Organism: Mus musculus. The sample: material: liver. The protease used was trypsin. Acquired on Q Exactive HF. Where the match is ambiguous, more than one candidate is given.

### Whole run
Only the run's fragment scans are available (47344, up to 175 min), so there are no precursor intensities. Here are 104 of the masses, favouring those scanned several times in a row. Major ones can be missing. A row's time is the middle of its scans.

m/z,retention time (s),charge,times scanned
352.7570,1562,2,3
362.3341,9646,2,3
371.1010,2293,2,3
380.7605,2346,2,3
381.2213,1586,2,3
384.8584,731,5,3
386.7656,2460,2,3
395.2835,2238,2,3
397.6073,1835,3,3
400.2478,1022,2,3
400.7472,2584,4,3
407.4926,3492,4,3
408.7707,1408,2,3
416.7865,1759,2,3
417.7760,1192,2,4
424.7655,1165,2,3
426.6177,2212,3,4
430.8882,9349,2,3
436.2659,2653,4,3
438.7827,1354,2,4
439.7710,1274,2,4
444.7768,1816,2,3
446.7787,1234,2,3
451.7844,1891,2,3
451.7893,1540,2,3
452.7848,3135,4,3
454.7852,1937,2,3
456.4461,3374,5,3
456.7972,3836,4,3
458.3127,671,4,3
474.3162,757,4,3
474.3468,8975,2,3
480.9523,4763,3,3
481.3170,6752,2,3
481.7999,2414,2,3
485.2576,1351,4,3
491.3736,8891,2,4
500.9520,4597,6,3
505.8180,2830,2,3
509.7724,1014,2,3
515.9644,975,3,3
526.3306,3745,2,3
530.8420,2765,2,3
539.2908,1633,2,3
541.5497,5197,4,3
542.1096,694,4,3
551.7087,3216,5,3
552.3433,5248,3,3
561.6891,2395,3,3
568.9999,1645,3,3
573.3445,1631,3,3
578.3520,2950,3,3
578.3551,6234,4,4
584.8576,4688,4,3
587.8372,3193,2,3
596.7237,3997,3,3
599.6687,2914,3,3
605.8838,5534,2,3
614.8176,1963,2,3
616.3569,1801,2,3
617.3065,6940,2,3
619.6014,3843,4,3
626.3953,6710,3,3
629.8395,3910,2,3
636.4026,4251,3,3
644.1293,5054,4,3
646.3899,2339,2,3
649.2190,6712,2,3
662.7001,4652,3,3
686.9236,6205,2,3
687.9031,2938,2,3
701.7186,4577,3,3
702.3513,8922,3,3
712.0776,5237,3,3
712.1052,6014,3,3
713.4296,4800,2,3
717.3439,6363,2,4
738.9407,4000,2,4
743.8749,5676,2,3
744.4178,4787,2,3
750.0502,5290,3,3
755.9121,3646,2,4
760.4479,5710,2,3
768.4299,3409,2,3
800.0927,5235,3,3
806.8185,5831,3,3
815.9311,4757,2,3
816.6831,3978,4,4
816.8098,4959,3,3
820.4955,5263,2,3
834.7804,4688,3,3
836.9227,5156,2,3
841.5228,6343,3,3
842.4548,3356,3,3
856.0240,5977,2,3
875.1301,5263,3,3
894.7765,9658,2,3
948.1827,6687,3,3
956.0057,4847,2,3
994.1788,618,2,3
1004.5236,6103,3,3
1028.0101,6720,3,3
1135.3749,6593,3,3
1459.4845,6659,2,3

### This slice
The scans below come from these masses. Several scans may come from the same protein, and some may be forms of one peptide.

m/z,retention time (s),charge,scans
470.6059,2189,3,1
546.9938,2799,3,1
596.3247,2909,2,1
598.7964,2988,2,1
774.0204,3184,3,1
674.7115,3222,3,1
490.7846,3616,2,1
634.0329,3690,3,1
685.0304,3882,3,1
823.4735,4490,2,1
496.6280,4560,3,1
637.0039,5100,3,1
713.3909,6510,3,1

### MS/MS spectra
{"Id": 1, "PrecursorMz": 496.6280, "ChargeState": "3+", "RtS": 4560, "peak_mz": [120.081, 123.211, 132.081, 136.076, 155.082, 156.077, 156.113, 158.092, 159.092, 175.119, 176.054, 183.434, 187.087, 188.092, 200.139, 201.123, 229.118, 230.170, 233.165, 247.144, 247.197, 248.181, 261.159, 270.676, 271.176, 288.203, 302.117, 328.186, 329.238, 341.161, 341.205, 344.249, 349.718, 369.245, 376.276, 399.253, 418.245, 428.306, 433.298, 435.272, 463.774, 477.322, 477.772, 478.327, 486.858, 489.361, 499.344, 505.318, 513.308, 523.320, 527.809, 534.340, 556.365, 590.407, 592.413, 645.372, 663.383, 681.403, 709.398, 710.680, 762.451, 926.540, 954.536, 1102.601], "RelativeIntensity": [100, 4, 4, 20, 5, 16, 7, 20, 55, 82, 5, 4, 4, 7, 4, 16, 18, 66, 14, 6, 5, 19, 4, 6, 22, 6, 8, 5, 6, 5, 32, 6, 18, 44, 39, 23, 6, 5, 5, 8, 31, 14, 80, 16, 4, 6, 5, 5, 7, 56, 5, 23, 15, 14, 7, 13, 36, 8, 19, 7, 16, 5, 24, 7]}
Fragment matches:
- 120.081: imm(F)
- 155.082: int. PG
- 158.092: y1-NH3
- 159.092: imm(W)
- 175.119: y1
- 201.123: int. VE-CO
- 229.118: int. VE
- 230.170: cleaved tag
- 233.165: int. FI-CO
- 247.144: int. VF
- 261.159: int. FI
- 270.676: b3++
- 271.176: y2-NH3
- 288.203: y2
- 328.186: int. VEV
- 341.161: int. PGW
- 418.245: y3-NH3
- 435.272: y3
- 477.772: b6++
- 523.320: b3-NH3
- 534.340: y4
- 645.372: y5-H2O
- 663.383: y5
- 709.398: b4-NH3
- 762.451: y6
- 926.540: a6
- 954.536: b6
- 1102.601: y9
Candidates, best first:
* (+229.16)-RPGWVEVFIR [0.99]
From: Mitochondrial antiviral-signaling protein (Mavs, Q8VCF0)

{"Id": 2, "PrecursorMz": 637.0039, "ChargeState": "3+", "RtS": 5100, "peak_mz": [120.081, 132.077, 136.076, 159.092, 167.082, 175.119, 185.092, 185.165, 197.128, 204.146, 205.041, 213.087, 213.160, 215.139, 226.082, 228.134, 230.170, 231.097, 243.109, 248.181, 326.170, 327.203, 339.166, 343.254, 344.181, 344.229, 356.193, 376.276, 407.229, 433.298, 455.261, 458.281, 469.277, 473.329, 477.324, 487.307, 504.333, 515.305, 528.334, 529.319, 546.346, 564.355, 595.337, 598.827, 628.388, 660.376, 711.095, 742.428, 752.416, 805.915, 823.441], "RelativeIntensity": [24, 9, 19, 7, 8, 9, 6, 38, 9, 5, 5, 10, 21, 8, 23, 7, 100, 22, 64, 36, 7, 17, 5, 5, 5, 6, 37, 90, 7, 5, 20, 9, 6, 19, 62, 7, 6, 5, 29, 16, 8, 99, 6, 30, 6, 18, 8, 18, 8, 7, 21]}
Fragment matches:
- 185.165: a2
- 213.160: b2
- 230.170: cleaved tag
- 326.170: int. LTE-H2O
- 327.203: b3
- 344.181: int. LTE
- 356.193: int. INQ
- 376.276: y1
- 455.261: b4
- 469.277: int. INQI
- 477.324: y2
- 546.346: y3-H2O
- 564.355: y3
- 752.416: y5
Candidates, best first:
* VINQILTEMDGMSTK(+229.16) [0.99]
From: Transitional endoplasmic reticulum ATPase (Vcp, Q01853)

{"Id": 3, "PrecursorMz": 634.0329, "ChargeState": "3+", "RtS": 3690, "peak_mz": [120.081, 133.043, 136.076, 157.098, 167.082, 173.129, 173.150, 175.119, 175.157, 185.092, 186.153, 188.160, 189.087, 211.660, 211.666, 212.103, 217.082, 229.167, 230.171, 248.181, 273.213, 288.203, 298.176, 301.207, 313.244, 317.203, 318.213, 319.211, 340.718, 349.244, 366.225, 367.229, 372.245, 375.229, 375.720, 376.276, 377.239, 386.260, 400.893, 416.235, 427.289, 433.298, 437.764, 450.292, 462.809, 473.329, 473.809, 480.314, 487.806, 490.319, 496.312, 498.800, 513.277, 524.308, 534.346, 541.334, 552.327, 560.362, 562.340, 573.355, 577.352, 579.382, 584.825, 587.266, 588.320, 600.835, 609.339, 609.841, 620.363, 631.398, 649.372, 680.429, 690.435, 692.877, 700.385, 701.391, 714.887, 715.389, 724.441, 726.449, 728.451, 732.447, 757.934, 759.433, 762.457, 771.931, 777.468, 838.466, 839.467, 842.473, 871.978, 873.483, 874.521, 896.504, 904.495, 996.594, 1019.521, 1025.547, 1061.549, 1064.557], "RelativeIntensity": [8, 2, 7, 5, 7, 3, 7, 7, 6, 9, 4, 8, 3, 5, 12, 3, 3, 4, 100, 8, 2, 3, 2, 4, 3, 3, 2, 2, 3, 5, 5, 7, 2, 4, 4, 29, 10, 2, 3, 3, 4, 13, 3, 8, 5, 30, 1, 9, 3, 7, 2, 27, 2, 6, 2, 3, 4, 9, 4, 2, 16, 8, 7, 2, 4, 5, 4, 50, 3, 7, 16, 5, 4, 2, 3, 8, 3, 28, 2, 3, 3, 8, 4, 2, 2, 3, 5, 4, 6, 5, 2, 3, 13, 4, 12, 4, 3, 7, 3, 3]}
Fragment matches:
- 230.171: cleaved tag
- 340.718: b4++
- 367.229: b1
- 375.229: b5-H2O++
- 376.276: y1
- 433.298: y2
- 480.314: b2
- 513.277: b7++
- 562.340: y3
- 579.382: b3
- 649.372: y4
- 680.429: b4
- 762.457: y5
- 896.504: b6
- 1025.547: b7
Candidates, best first:
* (+229.16)-HLVTSEELISEGK(+229.16) [0.99]
From: ADP-sugar pyrophosphatase (Nudt5, Q9JKX6)

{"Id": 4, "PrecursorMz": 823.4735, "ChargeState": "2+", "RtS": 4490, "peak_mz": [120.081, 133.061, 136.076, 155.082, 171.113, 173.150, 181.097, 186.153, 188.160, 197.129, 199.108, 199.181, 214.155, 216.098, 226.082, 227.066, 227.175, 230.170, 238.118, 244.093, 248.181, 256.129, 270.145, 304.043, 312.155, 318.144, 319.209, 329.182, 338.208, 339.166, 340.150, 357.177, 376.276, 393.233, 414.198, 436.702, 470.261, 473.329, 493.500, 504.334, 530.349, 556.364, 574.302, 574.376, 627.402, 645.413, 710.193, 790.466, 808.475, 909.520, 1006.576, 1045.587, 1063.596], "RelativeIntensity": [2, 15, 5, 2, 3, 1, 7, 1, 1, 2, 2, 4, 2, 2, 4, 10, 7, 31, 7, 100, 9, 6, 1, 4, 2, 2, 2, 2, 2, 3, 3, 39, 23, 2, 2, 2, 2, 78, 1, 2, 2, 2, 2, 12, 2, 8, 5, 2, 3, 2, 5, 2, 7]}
Fragment matches:
- 136.076: imm(Y)
- 155.082: int. GP
- 171.113: int. LG
- 181.097: int. PT-H2O
- 199.108: int. PT
- 199.181: int. LL-CO
- 216.098: a2
- 226.082: b2-H2O
- 227.066: b2-NH3
- 227.175: int. LL
- 230.170: cleaved tag
- 238.118: int. GPT-H2O
- 244.093: b2
- 256.129: int. GPT
- 270.145: int. ATP
- 329.182: a3
- 339.166: b3-H2O
- 340.150: b3-NH3
- 357.177: b3
- 376.276: y1
- 470.261: b4
- 473.329: y2
- 556.364: y3-H2O
- 574.376: y3
- 627.402: y4-H2O
- 645.413: y4
- 790.466: y5-H2O
- 808.475: y5
- 909.520: y6
- 1006.576: y7
- 1045.587: y8-H2O
- 1063.596: y8
Candidates, best first:
* DQLLLGPTYATPK(+229.16) [0.99]
From: Trifunctional enzyme subunit beta, mitochondrial (Hadhb, Q99JY0)

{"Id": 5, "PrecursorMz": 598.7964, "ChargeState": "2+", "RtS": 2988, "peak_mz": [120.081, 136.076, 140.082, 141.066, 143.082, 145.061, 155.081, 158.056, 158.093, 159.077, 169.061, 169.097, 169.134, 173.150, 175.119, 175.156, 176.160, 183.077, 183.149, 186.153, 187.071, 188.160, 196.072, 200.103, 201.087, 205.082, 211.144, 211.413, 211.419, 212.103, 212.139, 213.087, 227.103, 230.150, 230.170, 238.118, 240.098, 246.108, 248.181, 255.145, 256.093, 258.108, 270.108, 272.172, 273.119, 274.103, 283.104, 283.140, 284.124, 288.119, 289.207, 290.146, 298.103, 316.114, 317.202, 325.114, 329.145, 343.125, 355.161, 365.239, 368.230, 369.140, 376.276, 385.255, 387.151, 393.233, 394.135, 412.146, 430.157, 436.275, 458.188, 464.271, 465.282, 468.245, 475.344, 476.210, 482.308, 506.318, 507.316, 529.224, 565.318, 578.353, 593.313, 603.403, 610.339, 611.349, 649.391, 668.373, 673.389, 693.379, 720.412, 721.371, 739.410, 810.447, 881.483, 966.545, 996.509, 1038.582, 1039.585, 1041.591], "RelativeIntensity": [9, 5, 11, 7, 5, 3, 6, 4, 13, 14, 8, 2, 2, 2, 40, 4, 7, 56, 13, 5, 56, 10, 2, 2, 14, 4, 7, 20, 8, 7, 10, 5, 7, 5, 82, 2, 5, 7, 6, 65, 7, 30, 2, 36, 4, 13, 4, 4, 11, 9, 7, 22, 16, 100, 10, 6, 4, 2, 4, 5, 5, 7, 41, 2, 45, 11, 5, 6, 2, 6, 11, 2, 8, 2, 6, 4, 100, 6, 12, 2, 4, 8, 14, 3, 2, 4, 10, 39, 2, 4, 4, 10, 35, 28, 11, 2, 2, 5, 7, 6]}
Fragment matches:
- 143.082: int. AA
- 158.093: y1-NH3
- 159.077: int. AD-CO
- 175.119: y1
- 183.077: b2-H2O
- 183.149: int. PL-CO
- 187.071: int. AD
- 200.103: int. AAG
- 201.087: b2
- 211.144: int. PL
- 227.103: int. EP
- 255.145: y2-NH3
- 258.108: int. ADA
- 272.172: y2
- 284.124: int. GEP
- 288.119: a3
- 298.103: b3-H2O
- 316.114: b3
- 329.145: int. ADAA
- 355.161: int. AGEP
- 368.230: y3-NH3
- 369.140: b4-H2O
- 385.255: y3
- 387.151: b4
- 458.188: b5
- 465.282: y4-NH3
- 482.308: y4
- 529.224: b6
- 611.349: y5
- 668.373: y6
- 739.410: y7
- 810.447: y8
- 881.483: y9
- 996.509: y10
Candidates, best first:
* (+42.01)-SADAAAGEPLPR [0.99]
From: Na(+)/H(+) exchange regulatory cofactor NHE-RF1 (Nherf1, P70441)

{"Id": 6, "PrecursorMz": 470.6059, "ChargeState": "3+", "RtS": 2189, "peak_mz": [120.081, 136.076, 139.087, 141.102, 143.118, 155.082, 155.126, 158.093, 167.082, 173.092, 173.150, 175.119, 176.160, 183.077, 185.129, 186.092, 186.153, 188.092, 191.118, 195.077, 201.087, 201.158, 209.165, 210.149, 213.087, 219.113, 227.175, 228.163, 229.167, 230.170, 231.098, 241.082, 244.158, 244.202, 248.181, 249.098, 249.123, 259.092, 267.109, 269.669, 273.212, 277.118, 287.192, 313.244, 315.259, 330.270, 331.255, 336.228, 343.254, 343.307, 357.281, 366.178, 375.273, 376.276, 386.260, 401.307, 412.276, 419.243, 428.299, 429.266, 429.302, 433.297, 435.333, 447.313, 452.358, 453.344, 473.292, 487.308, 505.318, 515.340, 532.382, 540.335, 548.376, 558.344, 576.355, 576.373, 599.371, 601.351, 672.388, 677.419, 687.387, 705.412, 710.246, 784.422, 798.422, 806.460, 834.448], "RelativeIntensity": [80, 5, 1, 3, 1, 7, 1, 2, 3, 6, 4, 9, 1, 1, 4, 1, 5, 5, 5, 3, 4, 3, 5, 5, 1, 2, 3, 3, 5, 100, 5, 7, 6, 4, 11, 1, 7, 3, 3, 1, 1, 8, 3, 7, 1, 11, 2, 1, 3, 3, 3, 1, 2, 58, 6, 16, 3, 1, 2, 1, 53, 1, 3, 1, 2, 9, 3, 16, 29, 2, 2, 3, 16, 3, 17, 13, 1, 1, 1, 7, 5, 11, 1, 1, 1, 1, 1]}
Fragment matches:
- 120.081: imm(F)
- 173.092: int. EA-CO
- 183.077: int. EA-H2O
- 191.118: int. AF-CO
- 201.087: int. EA
- 219.113: int. AF
- 230.170: cleaved tag
- 231.098: int. EE-CO
- 241.082: int. EE-H2O
- 244.158: y2-H2O++
- 249.123: int. FE-CO
- 259.092: int. EE
- 277.118: int. FE
- 330.270: a1
- 376.276: y1
- 401.307: a2
- 412.276: b2-NH3
- 429.302: b2
- 487.308: y2-H2O
- 505.318: y2
- 548.376: a3
- 558.344: y3-H2O
- 576.355: y3
- 576.373: b3
- 677.419: a4
- 687.387: y4-H2O
- 705.412: b4
- 806.460: a5
- 834.448: b5
Candidates, best first:
* K(+229.16)AFEEAEK(+229.16) [0.85]
From: Transitional endoplasmic reticulum ATPase (Vcp, Q01853)

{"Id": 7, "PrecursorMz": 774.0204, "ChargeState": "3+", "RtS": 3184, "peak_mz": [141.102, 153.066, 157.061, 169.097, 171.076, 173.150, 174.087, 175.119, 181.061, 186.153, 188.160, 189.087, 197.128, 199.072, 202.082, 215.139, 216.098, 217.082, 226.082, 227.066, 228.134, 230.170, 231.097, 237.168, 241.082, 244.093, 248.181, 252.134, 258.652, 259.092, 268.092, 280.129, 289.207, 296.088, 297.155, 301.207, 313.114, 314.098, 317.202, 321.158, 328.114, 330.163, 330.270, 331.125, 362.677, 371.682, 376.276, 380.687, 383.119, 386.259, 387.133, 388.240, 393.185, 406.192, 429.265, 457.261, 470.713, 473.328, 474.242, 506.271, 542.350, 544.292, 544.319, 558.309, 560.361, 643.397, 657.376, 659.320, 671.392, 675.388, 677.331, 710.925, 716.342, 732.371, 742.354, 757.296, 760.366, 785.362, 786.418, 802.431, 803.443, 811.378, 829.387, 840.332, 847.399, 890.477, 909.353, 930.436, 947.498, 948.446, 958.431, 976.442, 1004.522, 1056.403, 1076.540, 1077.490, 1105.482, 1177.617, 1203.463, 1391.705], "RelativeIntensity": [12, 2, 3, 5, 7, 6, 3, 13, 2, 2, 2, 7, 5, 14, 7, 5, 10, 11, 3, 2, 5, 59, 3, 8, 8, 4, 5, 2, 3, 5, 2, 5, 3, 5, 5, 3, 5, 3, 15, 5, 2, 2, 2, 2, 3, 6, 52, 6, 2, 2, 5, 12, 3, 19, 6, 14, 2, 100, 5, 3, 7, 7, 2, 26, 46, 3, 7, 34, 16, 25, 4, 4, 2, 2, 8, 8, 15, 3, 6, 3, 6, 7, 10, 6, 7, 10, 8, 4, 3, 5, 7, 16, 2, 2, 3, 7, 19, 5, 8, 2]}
Fragment matches:
- 171.076: int. TS-H2O
- 174.087: int. NS-CO
- 189.087: int. TS
- 199.072: int. DT-H2O
- 202.082: int. NS
- 216.098: int. SQ
- 217.082: int. DT
- 228.134: int. LN
- 230.170: cleaved tag
- 231.097: int. EE-CO
- 237.168: y2++
- 241.082: int. EE-H2O
- 244.093: int. QD
- 259.092: int. EE
- 289.207: a1
- 313.114: int. SQD-H2O
- 317.202: b1
- 331.125: int. SQD
- 376.276: y1
- 388.240: b2
- 457.261: b3-H3PO4
- 473.328: y2
- 542.350: y3-H2O
- 544.292: b4-H3PO4
- 560.361: y3
- 657.376: y4-H2O
- 659.320: b5-H3PO4
- 675.388: y4
- 757.296: b5
- 760.366: b6-H3PO4
- 786.418: y5-NH3
- 803.443: y5
- 840.332: b6-H2O
- 847.399: b7-H3PO4
- 890.477: y6
- 976.442: b8-H3PO4
- 1004.522: y7
- 1056.403: b8-H2O
- 1105.482: b9-H3PO4
- 1203.463: b9
Candidates, best first:
* (+229.16)-SAS(+79.97)SDTSEELNSQDSPK(+229.16) [0.70]
* (+229.16)-SASS(+79.97)DTSEELNSQDSPK(+229.16) [0.20]
Localization is not certain.
From: Na(+)/H(+) exchange regulatory cofactor NHE-RF1 (Nherf1, P70441)

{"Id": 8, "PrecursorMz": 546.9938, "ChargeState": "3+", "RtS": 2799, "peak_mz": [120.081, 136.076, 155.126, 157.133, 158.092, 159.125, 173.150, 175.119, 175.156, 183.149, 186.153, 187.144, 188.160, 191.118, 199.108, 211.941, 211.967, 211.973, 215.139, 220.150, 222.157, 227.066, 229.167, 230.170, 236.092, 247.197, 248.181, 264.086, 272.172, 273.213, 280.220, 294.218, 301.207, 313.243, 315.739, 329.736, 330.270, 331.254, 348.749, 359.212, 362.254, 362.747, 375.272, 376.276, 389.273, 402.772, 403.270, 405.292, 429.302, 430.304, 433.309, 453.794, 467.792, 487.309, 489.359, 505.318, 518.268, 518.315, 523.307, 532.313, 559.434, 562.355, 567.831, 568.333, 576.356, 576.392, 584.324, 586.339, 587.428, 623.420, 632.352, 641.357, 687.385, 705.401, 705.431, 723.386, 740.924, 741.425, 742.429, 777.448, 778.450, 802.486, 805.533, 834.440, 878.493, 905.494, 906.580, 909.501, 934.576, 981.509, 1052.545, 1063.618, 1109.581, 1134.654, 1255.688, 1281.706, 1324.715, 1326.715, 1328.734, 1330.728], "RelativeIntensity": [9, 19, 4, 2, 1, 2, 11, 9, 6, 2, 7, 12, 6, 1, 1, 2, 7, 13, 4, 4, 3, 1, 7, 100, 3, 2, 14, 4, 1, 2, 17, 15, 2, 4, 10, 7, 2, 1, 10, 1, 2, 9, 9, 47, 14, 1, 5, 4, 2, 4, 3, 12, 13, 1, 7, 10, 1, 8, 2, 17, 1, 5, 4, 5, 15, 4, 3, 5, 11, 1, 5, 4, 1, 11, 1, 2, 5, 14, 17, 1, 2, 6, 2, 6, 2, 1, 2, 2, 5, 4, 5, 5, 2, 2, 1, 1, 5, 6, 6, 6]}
Relative to scan 6, the neutral mass is about 229.16 Da heavier. The peaks in common include that scan's y1, y2 and y3. Moved by the same mass: that scan's b3 to 805.533, b4 to 934.576, b5 to 1063.618.
Fragment matches:
- 120.081: imm(F)
- 230.170: cleaved tag
- 294.218: b1++
- 329.736: b2++
- 376.276: y1
- 403.270: b3++
- 467.792: b4++
- 487.309: y2-H2O
- 505.318: y2
- 518.268: y7-NH3++
- 523.307: b5-H2O++
- 532.313: b5++
- 559.434: a1
- 567.831: b6++
- 568.333: b6++ isotope
- 576.356: y3
- 587.428: b1
- 632.352: b7++
- 687.385: y4-H2O
- 705.401: y4
- 805.533: b3
- 834.440: y5
- 906.580: a4
- 934.576: b4
- 981.509: y6
- 1052.545: y7
- 1063.618: b5
- 1134.654: b6
Candidates, best first:
* (+229.16)-K(+229.16)AFEEAEK(+229.16) [0.99]
From: Transitional endoplasmic reticulum ATPase (Vcp, Q01853)

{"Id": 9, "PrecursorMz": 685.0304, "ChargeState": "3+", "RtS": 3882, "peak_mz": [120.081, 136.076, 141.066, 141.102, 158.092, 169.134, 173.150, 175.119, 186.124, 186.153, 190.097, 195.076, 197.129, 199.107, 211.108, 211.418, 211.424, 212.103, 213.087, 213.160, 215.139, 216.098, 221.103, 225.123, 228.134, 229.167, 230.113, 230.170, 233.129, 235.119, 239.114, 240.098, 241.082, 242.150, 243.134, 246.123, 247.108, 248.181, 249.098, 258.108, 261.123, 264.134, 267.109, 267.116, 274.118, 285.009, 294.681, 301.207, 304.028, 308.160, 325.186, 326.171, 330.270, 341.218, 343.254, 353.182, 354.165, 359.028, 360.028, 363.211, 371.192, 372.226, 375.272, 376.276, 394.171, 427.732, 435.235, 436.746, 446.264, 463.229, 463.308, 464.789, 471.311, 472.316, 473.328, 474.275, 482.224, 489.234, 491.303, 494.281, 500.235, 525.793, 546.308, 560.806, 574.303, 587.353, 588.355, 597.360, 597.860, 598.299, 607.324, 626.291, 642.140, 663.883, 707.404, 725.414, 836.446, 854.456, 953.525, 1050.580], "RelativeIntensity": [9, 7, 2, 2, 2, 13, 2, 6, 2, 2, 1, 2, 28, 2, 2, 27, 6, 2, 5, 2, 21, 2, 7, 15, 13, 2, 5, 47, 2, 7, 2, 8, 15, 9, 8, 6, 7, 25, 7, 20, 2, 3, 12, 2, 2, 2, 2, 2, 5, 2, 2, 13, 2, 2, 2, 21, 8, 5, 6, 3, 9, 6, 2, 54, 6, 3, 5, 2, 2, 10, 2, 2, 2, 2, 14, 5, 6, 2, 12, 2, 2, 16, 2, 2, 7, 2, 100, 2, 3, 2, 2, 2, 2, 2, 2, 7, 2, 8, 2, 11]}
Fragment matches:
- 136.076: imm(Y)
- 169.134: int. PV-CO
- 197.129: int. PV
- 213.087: int. PD
- 213.160: int. LV
- 215.139: a2
- 225.123: b2-H2O
- 228.134: int. VQ
- 230.113: int. QE-CO
- 230.170: cleaved tag
- 233.129: int. YP-CO
- 235.119: int. HP
- 239.114: int. EH-CO
- 240.098: int. QE-H2O
- 242.150: int. LQ
- 243.134: b2
- 249.098: int. EH-H2O
- 258.108: int. QE
- 261.123: int. YP
- 267.109: int. EH
- 294.681: y3++
- 308.160: int. PVE-H2O
- 326.171: int. PVE
- 341.218: int. LVQ
- 353.182: b3-H2O
- 354.165: b3-NH3
- 363.211: y4++
- 371.192: b3
- 376.276: y1
- 427.732: y5++
- 463.229: int. PVEH
- 474.275: y2-NH3
- 482.224: b4-H2O
- 489.234: int. YPVE
- 491.303: y2
- 500.235: b4
- 525.793: y7++
- 588.355: y3
- 607.324: y8++
- 707.404: y4-H2O
- 725.414: y4
- 836.446: y5-H2O
- 854.456: y5
- 953.525: y6
- 1050.580: y7
Candidates, best first:
* ELQELVQYPVEHPDK(+229.16) [0.99]
From: Transitional endoplasmic reticulum ATPase (Vcp, Q01853)

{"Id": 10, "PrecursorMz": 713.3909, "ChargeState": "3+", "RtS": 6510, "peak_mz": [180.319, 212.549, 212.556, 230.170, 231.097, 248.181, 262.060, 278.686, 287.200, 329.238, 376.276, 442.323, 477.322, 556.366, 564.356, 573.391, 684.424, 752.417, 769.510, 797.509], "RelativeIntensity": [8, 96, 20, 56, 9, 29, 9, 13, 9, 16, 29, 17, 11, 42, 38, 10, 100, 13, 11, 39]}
Compared with scan 2, the neutral mass is about 229.16 Da heavier. The peaks in common include that scan's y1, y2, y3 and y5. Shifted by that mass: that scan's b2 to 442.323, b3 to 556.366, b4 to 684.424.
Fragment matches:
- 230.170: cleaved tag
- 231.097: int. TE
- 329.238: b1
- 376.276: y1
- 442.323: b2
- 477.322: y2
- 556.366: b3
- 564.356: y3
- 684.424: b4
- 752.417: y5
- 769.510: a5
- 797.509: b5
Candidates, best first:
* (+229.16)-VINQILTEMDGMSTK(+229.16) [0.99]
From: Transitional endoplasmic reticulum ATPase (Vcp, Q01853)

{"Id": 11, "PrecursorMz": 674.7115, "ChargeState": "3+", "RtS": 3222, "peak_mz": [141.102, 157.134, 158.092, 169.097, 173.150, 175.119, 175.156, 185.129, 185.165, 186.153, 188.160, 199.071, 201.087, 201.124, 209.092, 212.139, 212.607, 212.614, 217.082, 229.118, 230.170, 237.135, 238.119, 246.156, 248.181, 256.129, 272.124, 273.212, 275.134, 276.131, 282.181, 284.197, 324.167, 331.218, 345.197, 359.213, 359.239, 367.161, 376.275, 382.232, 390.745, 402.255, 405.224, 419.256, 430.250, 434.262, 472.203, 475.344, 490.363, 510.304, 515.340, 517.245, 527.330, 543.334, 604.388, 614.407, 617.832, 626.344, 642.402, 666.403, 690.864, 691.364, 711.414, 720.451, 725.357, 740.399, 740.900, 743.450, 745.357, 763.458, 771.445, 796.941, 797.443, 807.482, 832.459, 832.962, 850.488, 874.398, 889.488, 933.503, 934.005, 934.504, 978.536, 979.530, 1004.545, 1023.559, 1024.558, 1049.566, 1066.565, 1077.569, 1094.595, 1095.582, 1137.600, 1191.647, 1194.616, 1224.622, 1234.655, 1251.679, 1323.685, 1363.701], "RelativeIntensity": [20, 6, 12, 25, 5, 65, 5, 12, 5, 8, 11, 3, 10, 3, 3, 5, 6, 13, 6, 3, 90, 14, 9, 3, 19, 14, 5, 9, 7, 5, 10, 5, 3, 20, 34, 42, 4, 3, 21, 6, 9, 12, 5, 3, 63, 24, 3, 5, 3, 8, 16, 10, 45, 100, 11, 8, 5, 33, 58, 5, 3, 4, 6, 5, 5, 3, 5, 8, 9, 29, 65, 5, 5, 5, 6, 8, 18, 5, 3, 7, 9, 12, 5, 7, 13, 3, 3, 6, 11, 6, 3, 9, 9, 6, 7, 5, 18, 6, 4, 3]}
Fragment matches:
- 141.102: int. PA-CO
- 157.134: int. AL-CO
- 158.092: y1-NH3
- 169.097: int. PA
- 175.119: y1
- 185.129: int. AL
- 199.071: int. SE-H2O
- 201.124: int. VE-CO
- 217.082: int. SE
- 229.118: int. VE
- 230.170: cleaved tag
- 238.119: int. PAS-H2O
- 246.156: y2
- 256.129: int. PAS
- 282.181: int. PAL
- 284.197: int. ALV
- 331.218: a1
- 359.213: b1
- 359.239: y3
- 382.232: y7-NH3++
- 390.745: y7++
- 402.255: a2
- 430.250: b2
- 434.262: y8++
- 472.203: int. PASES
- 510.304: y5-NH3
- 515.340: a3
- 527.330: y5
- 543.334: b3
- 614.407: a4
- 617.832: y12-NH3++
- 626.344: y12++
- 642.402: b4
- 666.403: y6-NH3
- 690.864: y13++
- 691.364: y13++ isotope
- 740.399: y14++
- 743.450: a5
- 763.458: y7-NH3
- 771.445: b5
- 850.488: b6-H2O
- 979.530: y9-NH3
- 1066.565: y10-NH3
- 1137.600: b9-H2O
- 1224.622: b10-H2O
- 1234.655: y12-NH3
- 1251.679: y12
- 1363.701: y13-NH3
Candidates, best first:
* (+229.16)-EALVEPASESPRPALAR [0.99]
From: Na(+)/H(+) exchange regulatory cofactor NHE-RF1 (Nherf1, P70441)

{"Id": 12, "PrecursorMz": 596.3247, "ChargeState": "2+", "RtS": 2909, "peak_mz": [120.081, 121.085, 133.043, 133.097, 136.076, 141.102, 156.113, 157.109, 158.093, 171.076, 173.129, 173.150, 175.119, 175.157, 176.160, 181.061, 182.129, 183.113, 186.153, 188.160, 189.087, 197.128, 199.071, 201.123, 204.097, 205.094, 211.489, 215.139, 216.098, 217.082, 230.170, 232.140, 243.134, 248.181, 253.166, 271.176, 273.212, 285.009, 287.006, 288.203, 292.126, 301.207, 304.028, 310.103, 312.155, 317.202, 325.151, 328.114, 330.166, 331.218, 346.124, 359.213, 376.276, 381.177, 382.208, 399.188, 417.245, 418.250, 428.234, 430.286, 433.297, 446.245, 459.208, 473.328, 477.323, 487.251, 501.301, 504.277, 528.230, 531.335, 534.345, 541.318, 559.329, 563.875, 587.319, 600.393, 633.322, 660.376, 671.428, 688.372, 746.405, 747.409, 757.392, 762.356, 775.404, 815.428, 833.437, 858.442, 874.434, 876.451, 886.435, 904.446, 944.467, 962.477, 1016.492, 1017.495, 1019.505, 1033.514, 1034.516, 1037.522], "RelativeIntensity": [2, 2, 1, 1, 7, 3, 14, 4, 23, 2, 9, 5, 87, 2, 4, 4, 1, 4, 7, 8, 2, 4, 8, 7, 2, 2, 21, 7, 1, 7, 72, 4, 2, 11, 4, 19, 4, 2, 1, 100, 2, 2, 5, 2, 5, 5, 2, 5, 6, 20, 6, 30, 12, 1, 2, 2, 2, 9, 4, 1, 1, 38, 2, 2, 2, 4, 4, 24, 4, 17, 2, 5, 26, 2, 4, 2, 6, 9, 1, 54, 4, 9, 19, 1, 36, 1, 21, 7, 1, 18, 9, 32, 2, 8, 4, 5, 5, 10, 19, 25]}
Fragment matches:
- 157.109: y1-H2O
- 158.093: y1-NH3
- 173.129: int. SI-CO
- 175.119: y1
- 183.113: int. SI-H2O
- 189.087: int. ES-CO
- 199.071: int. ES-H2O
- 201.123: int. SI
- 215.139: int. IE-CO
- 217.082: int. ES
- 230.170: cleaved tag
- 243.134: int. IE
- 271.176: y2-NH3
- 288.203: y2
- 312.155: int. SIE-H2O
- 328.114: int. ESE-H2O
- 330.166: int. SIE
- 331.218: a1
- 346.124: int. ESE
- 359.213: b1
- 417.245: y3
- 418.250: a2
- 428.234: b2-H2O
- 446.245: b2
- 459.208: int. IESE
- 487.251: y4-NH3
- 504.277: y4
- 531.335: a3
- 541.318: b3-H2O
- 559.329: b3
- 587.319: parent-H2O++
- 633.322: y5
- 660.376: a4
- 688.372: b4
- 746.405: y6
- 747.409: a5
- 757.392: b5-H2O
- 775.404: b5
- 815.428: y7-H2O
- 833.437: y7
- 876.451: a6
- 886.435: b6-H2O
- 904.446: b6
Candidates, best first:
* (+229.16)-ESIESEIR [0.99]
From: Transitional endoplasmic reticulum ATPase (Vcp, Q01853)

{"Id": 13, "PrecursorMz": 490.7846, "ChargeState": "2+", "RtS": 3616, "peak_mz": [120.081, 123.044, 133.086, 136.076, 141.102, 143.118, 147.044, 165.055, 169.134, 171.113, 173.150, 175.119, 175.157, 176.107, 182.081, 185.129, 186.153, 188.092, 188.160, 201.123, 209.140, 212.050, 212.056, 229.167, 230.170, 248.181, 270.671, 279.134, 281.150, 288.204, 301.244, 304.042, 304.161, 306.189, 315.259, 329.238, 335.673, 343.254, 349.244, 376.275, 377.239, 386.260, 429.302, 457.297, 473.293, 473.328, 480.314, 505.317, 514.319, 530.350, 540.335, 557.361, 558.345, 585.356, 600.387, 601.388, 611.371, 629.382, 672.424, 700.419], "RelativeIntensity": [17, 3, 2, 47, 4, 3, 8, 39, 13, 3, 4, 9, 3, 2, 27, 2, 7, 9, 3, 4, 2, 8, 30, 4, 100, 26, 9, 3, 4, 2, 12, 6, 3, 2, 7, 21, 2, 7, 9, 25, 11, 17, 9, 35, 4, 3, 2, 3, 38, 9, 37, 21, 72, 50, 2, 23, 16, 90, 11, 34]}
Fragment matches:
- 136.076: imm(Y)
- 143.118: int. AV-CO
- 171.113: int. AV
- 182.081: y1
- 230.170: cleaved tag
- 281.150: y2
- 301.244: a1
- 329.238: b1
- 386.260: b2
- 429.302: a3
- 457.297: b3
- 530.350: a4
- 540.335: b4-H2O
- 558.345: b4
- 601.388: a5
- 611.371: b5-H2O
- 629.382: b5
- 672.424: a6
- 700.419: b6
Candidates, best first:
* (+229.16)-VGATAAVY [0.99]
From: Histone H2A.Z (H2az1, P0C0S6) (or a close relative)

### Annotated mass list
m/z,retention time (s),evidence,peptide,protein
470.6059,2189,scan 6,K(+229.16)AFEEAEK(+229.16),Vcp
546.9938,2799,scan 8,(+229.16)-K(+229.16)AFEEAEK(+229.16),Vcp
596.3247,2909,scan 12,(+229.16)-ESIESEIR,Vcp
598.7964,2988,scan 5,(+42.01)-SADAAAGEPLPR,Nherf1
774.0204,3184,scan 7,(+229.16)-SAS(+79.97)SDTSEELNSQDSPK(+229.16) (site uncertain),Nherf1
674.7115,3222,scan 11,(+229.16)-EALVEPASESPRPALAR,Nherf1
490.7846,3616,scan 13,(+229.16)-VGATAAVY,H2az1 (or a close relative)
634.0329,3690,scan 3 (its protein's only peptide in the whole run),(+229.16)-HLVTSEELISEGK(+229.16),Nudt5 (rests on one peptide)
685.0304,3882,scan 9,ELQELVQYPVEHPDK(+229.16),Vcp
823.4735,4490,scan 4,DQLLLGPTYATPK(+229.16),Hadhb
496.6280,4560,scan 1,(+229.16)-RPGWVEVFIR,Mavs
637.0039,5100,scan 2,VINQILTEMDGMSTK(+229.16),Vcp
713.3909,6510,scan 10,(+229.16)-VINQILTEMDGMSTK(+229.16),Vcp

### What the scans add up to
- Scans 2, 6, 8, 9, 10 and 12: 4 peptides of Transitional endoplasmic reticulum ATPase (Vcp, Q01853). These scans cover residues 288-295, 488-502, 600-614 and 701-708 of its 806 residues.
- Scans 5, 7 and 11: 3 peptides of Na(+)/H(+) exchange regulatory cofactor NHE-RF1 (Nherf1, P70441). These scans cover residues 2-13 and 266-299 of its 355 residues.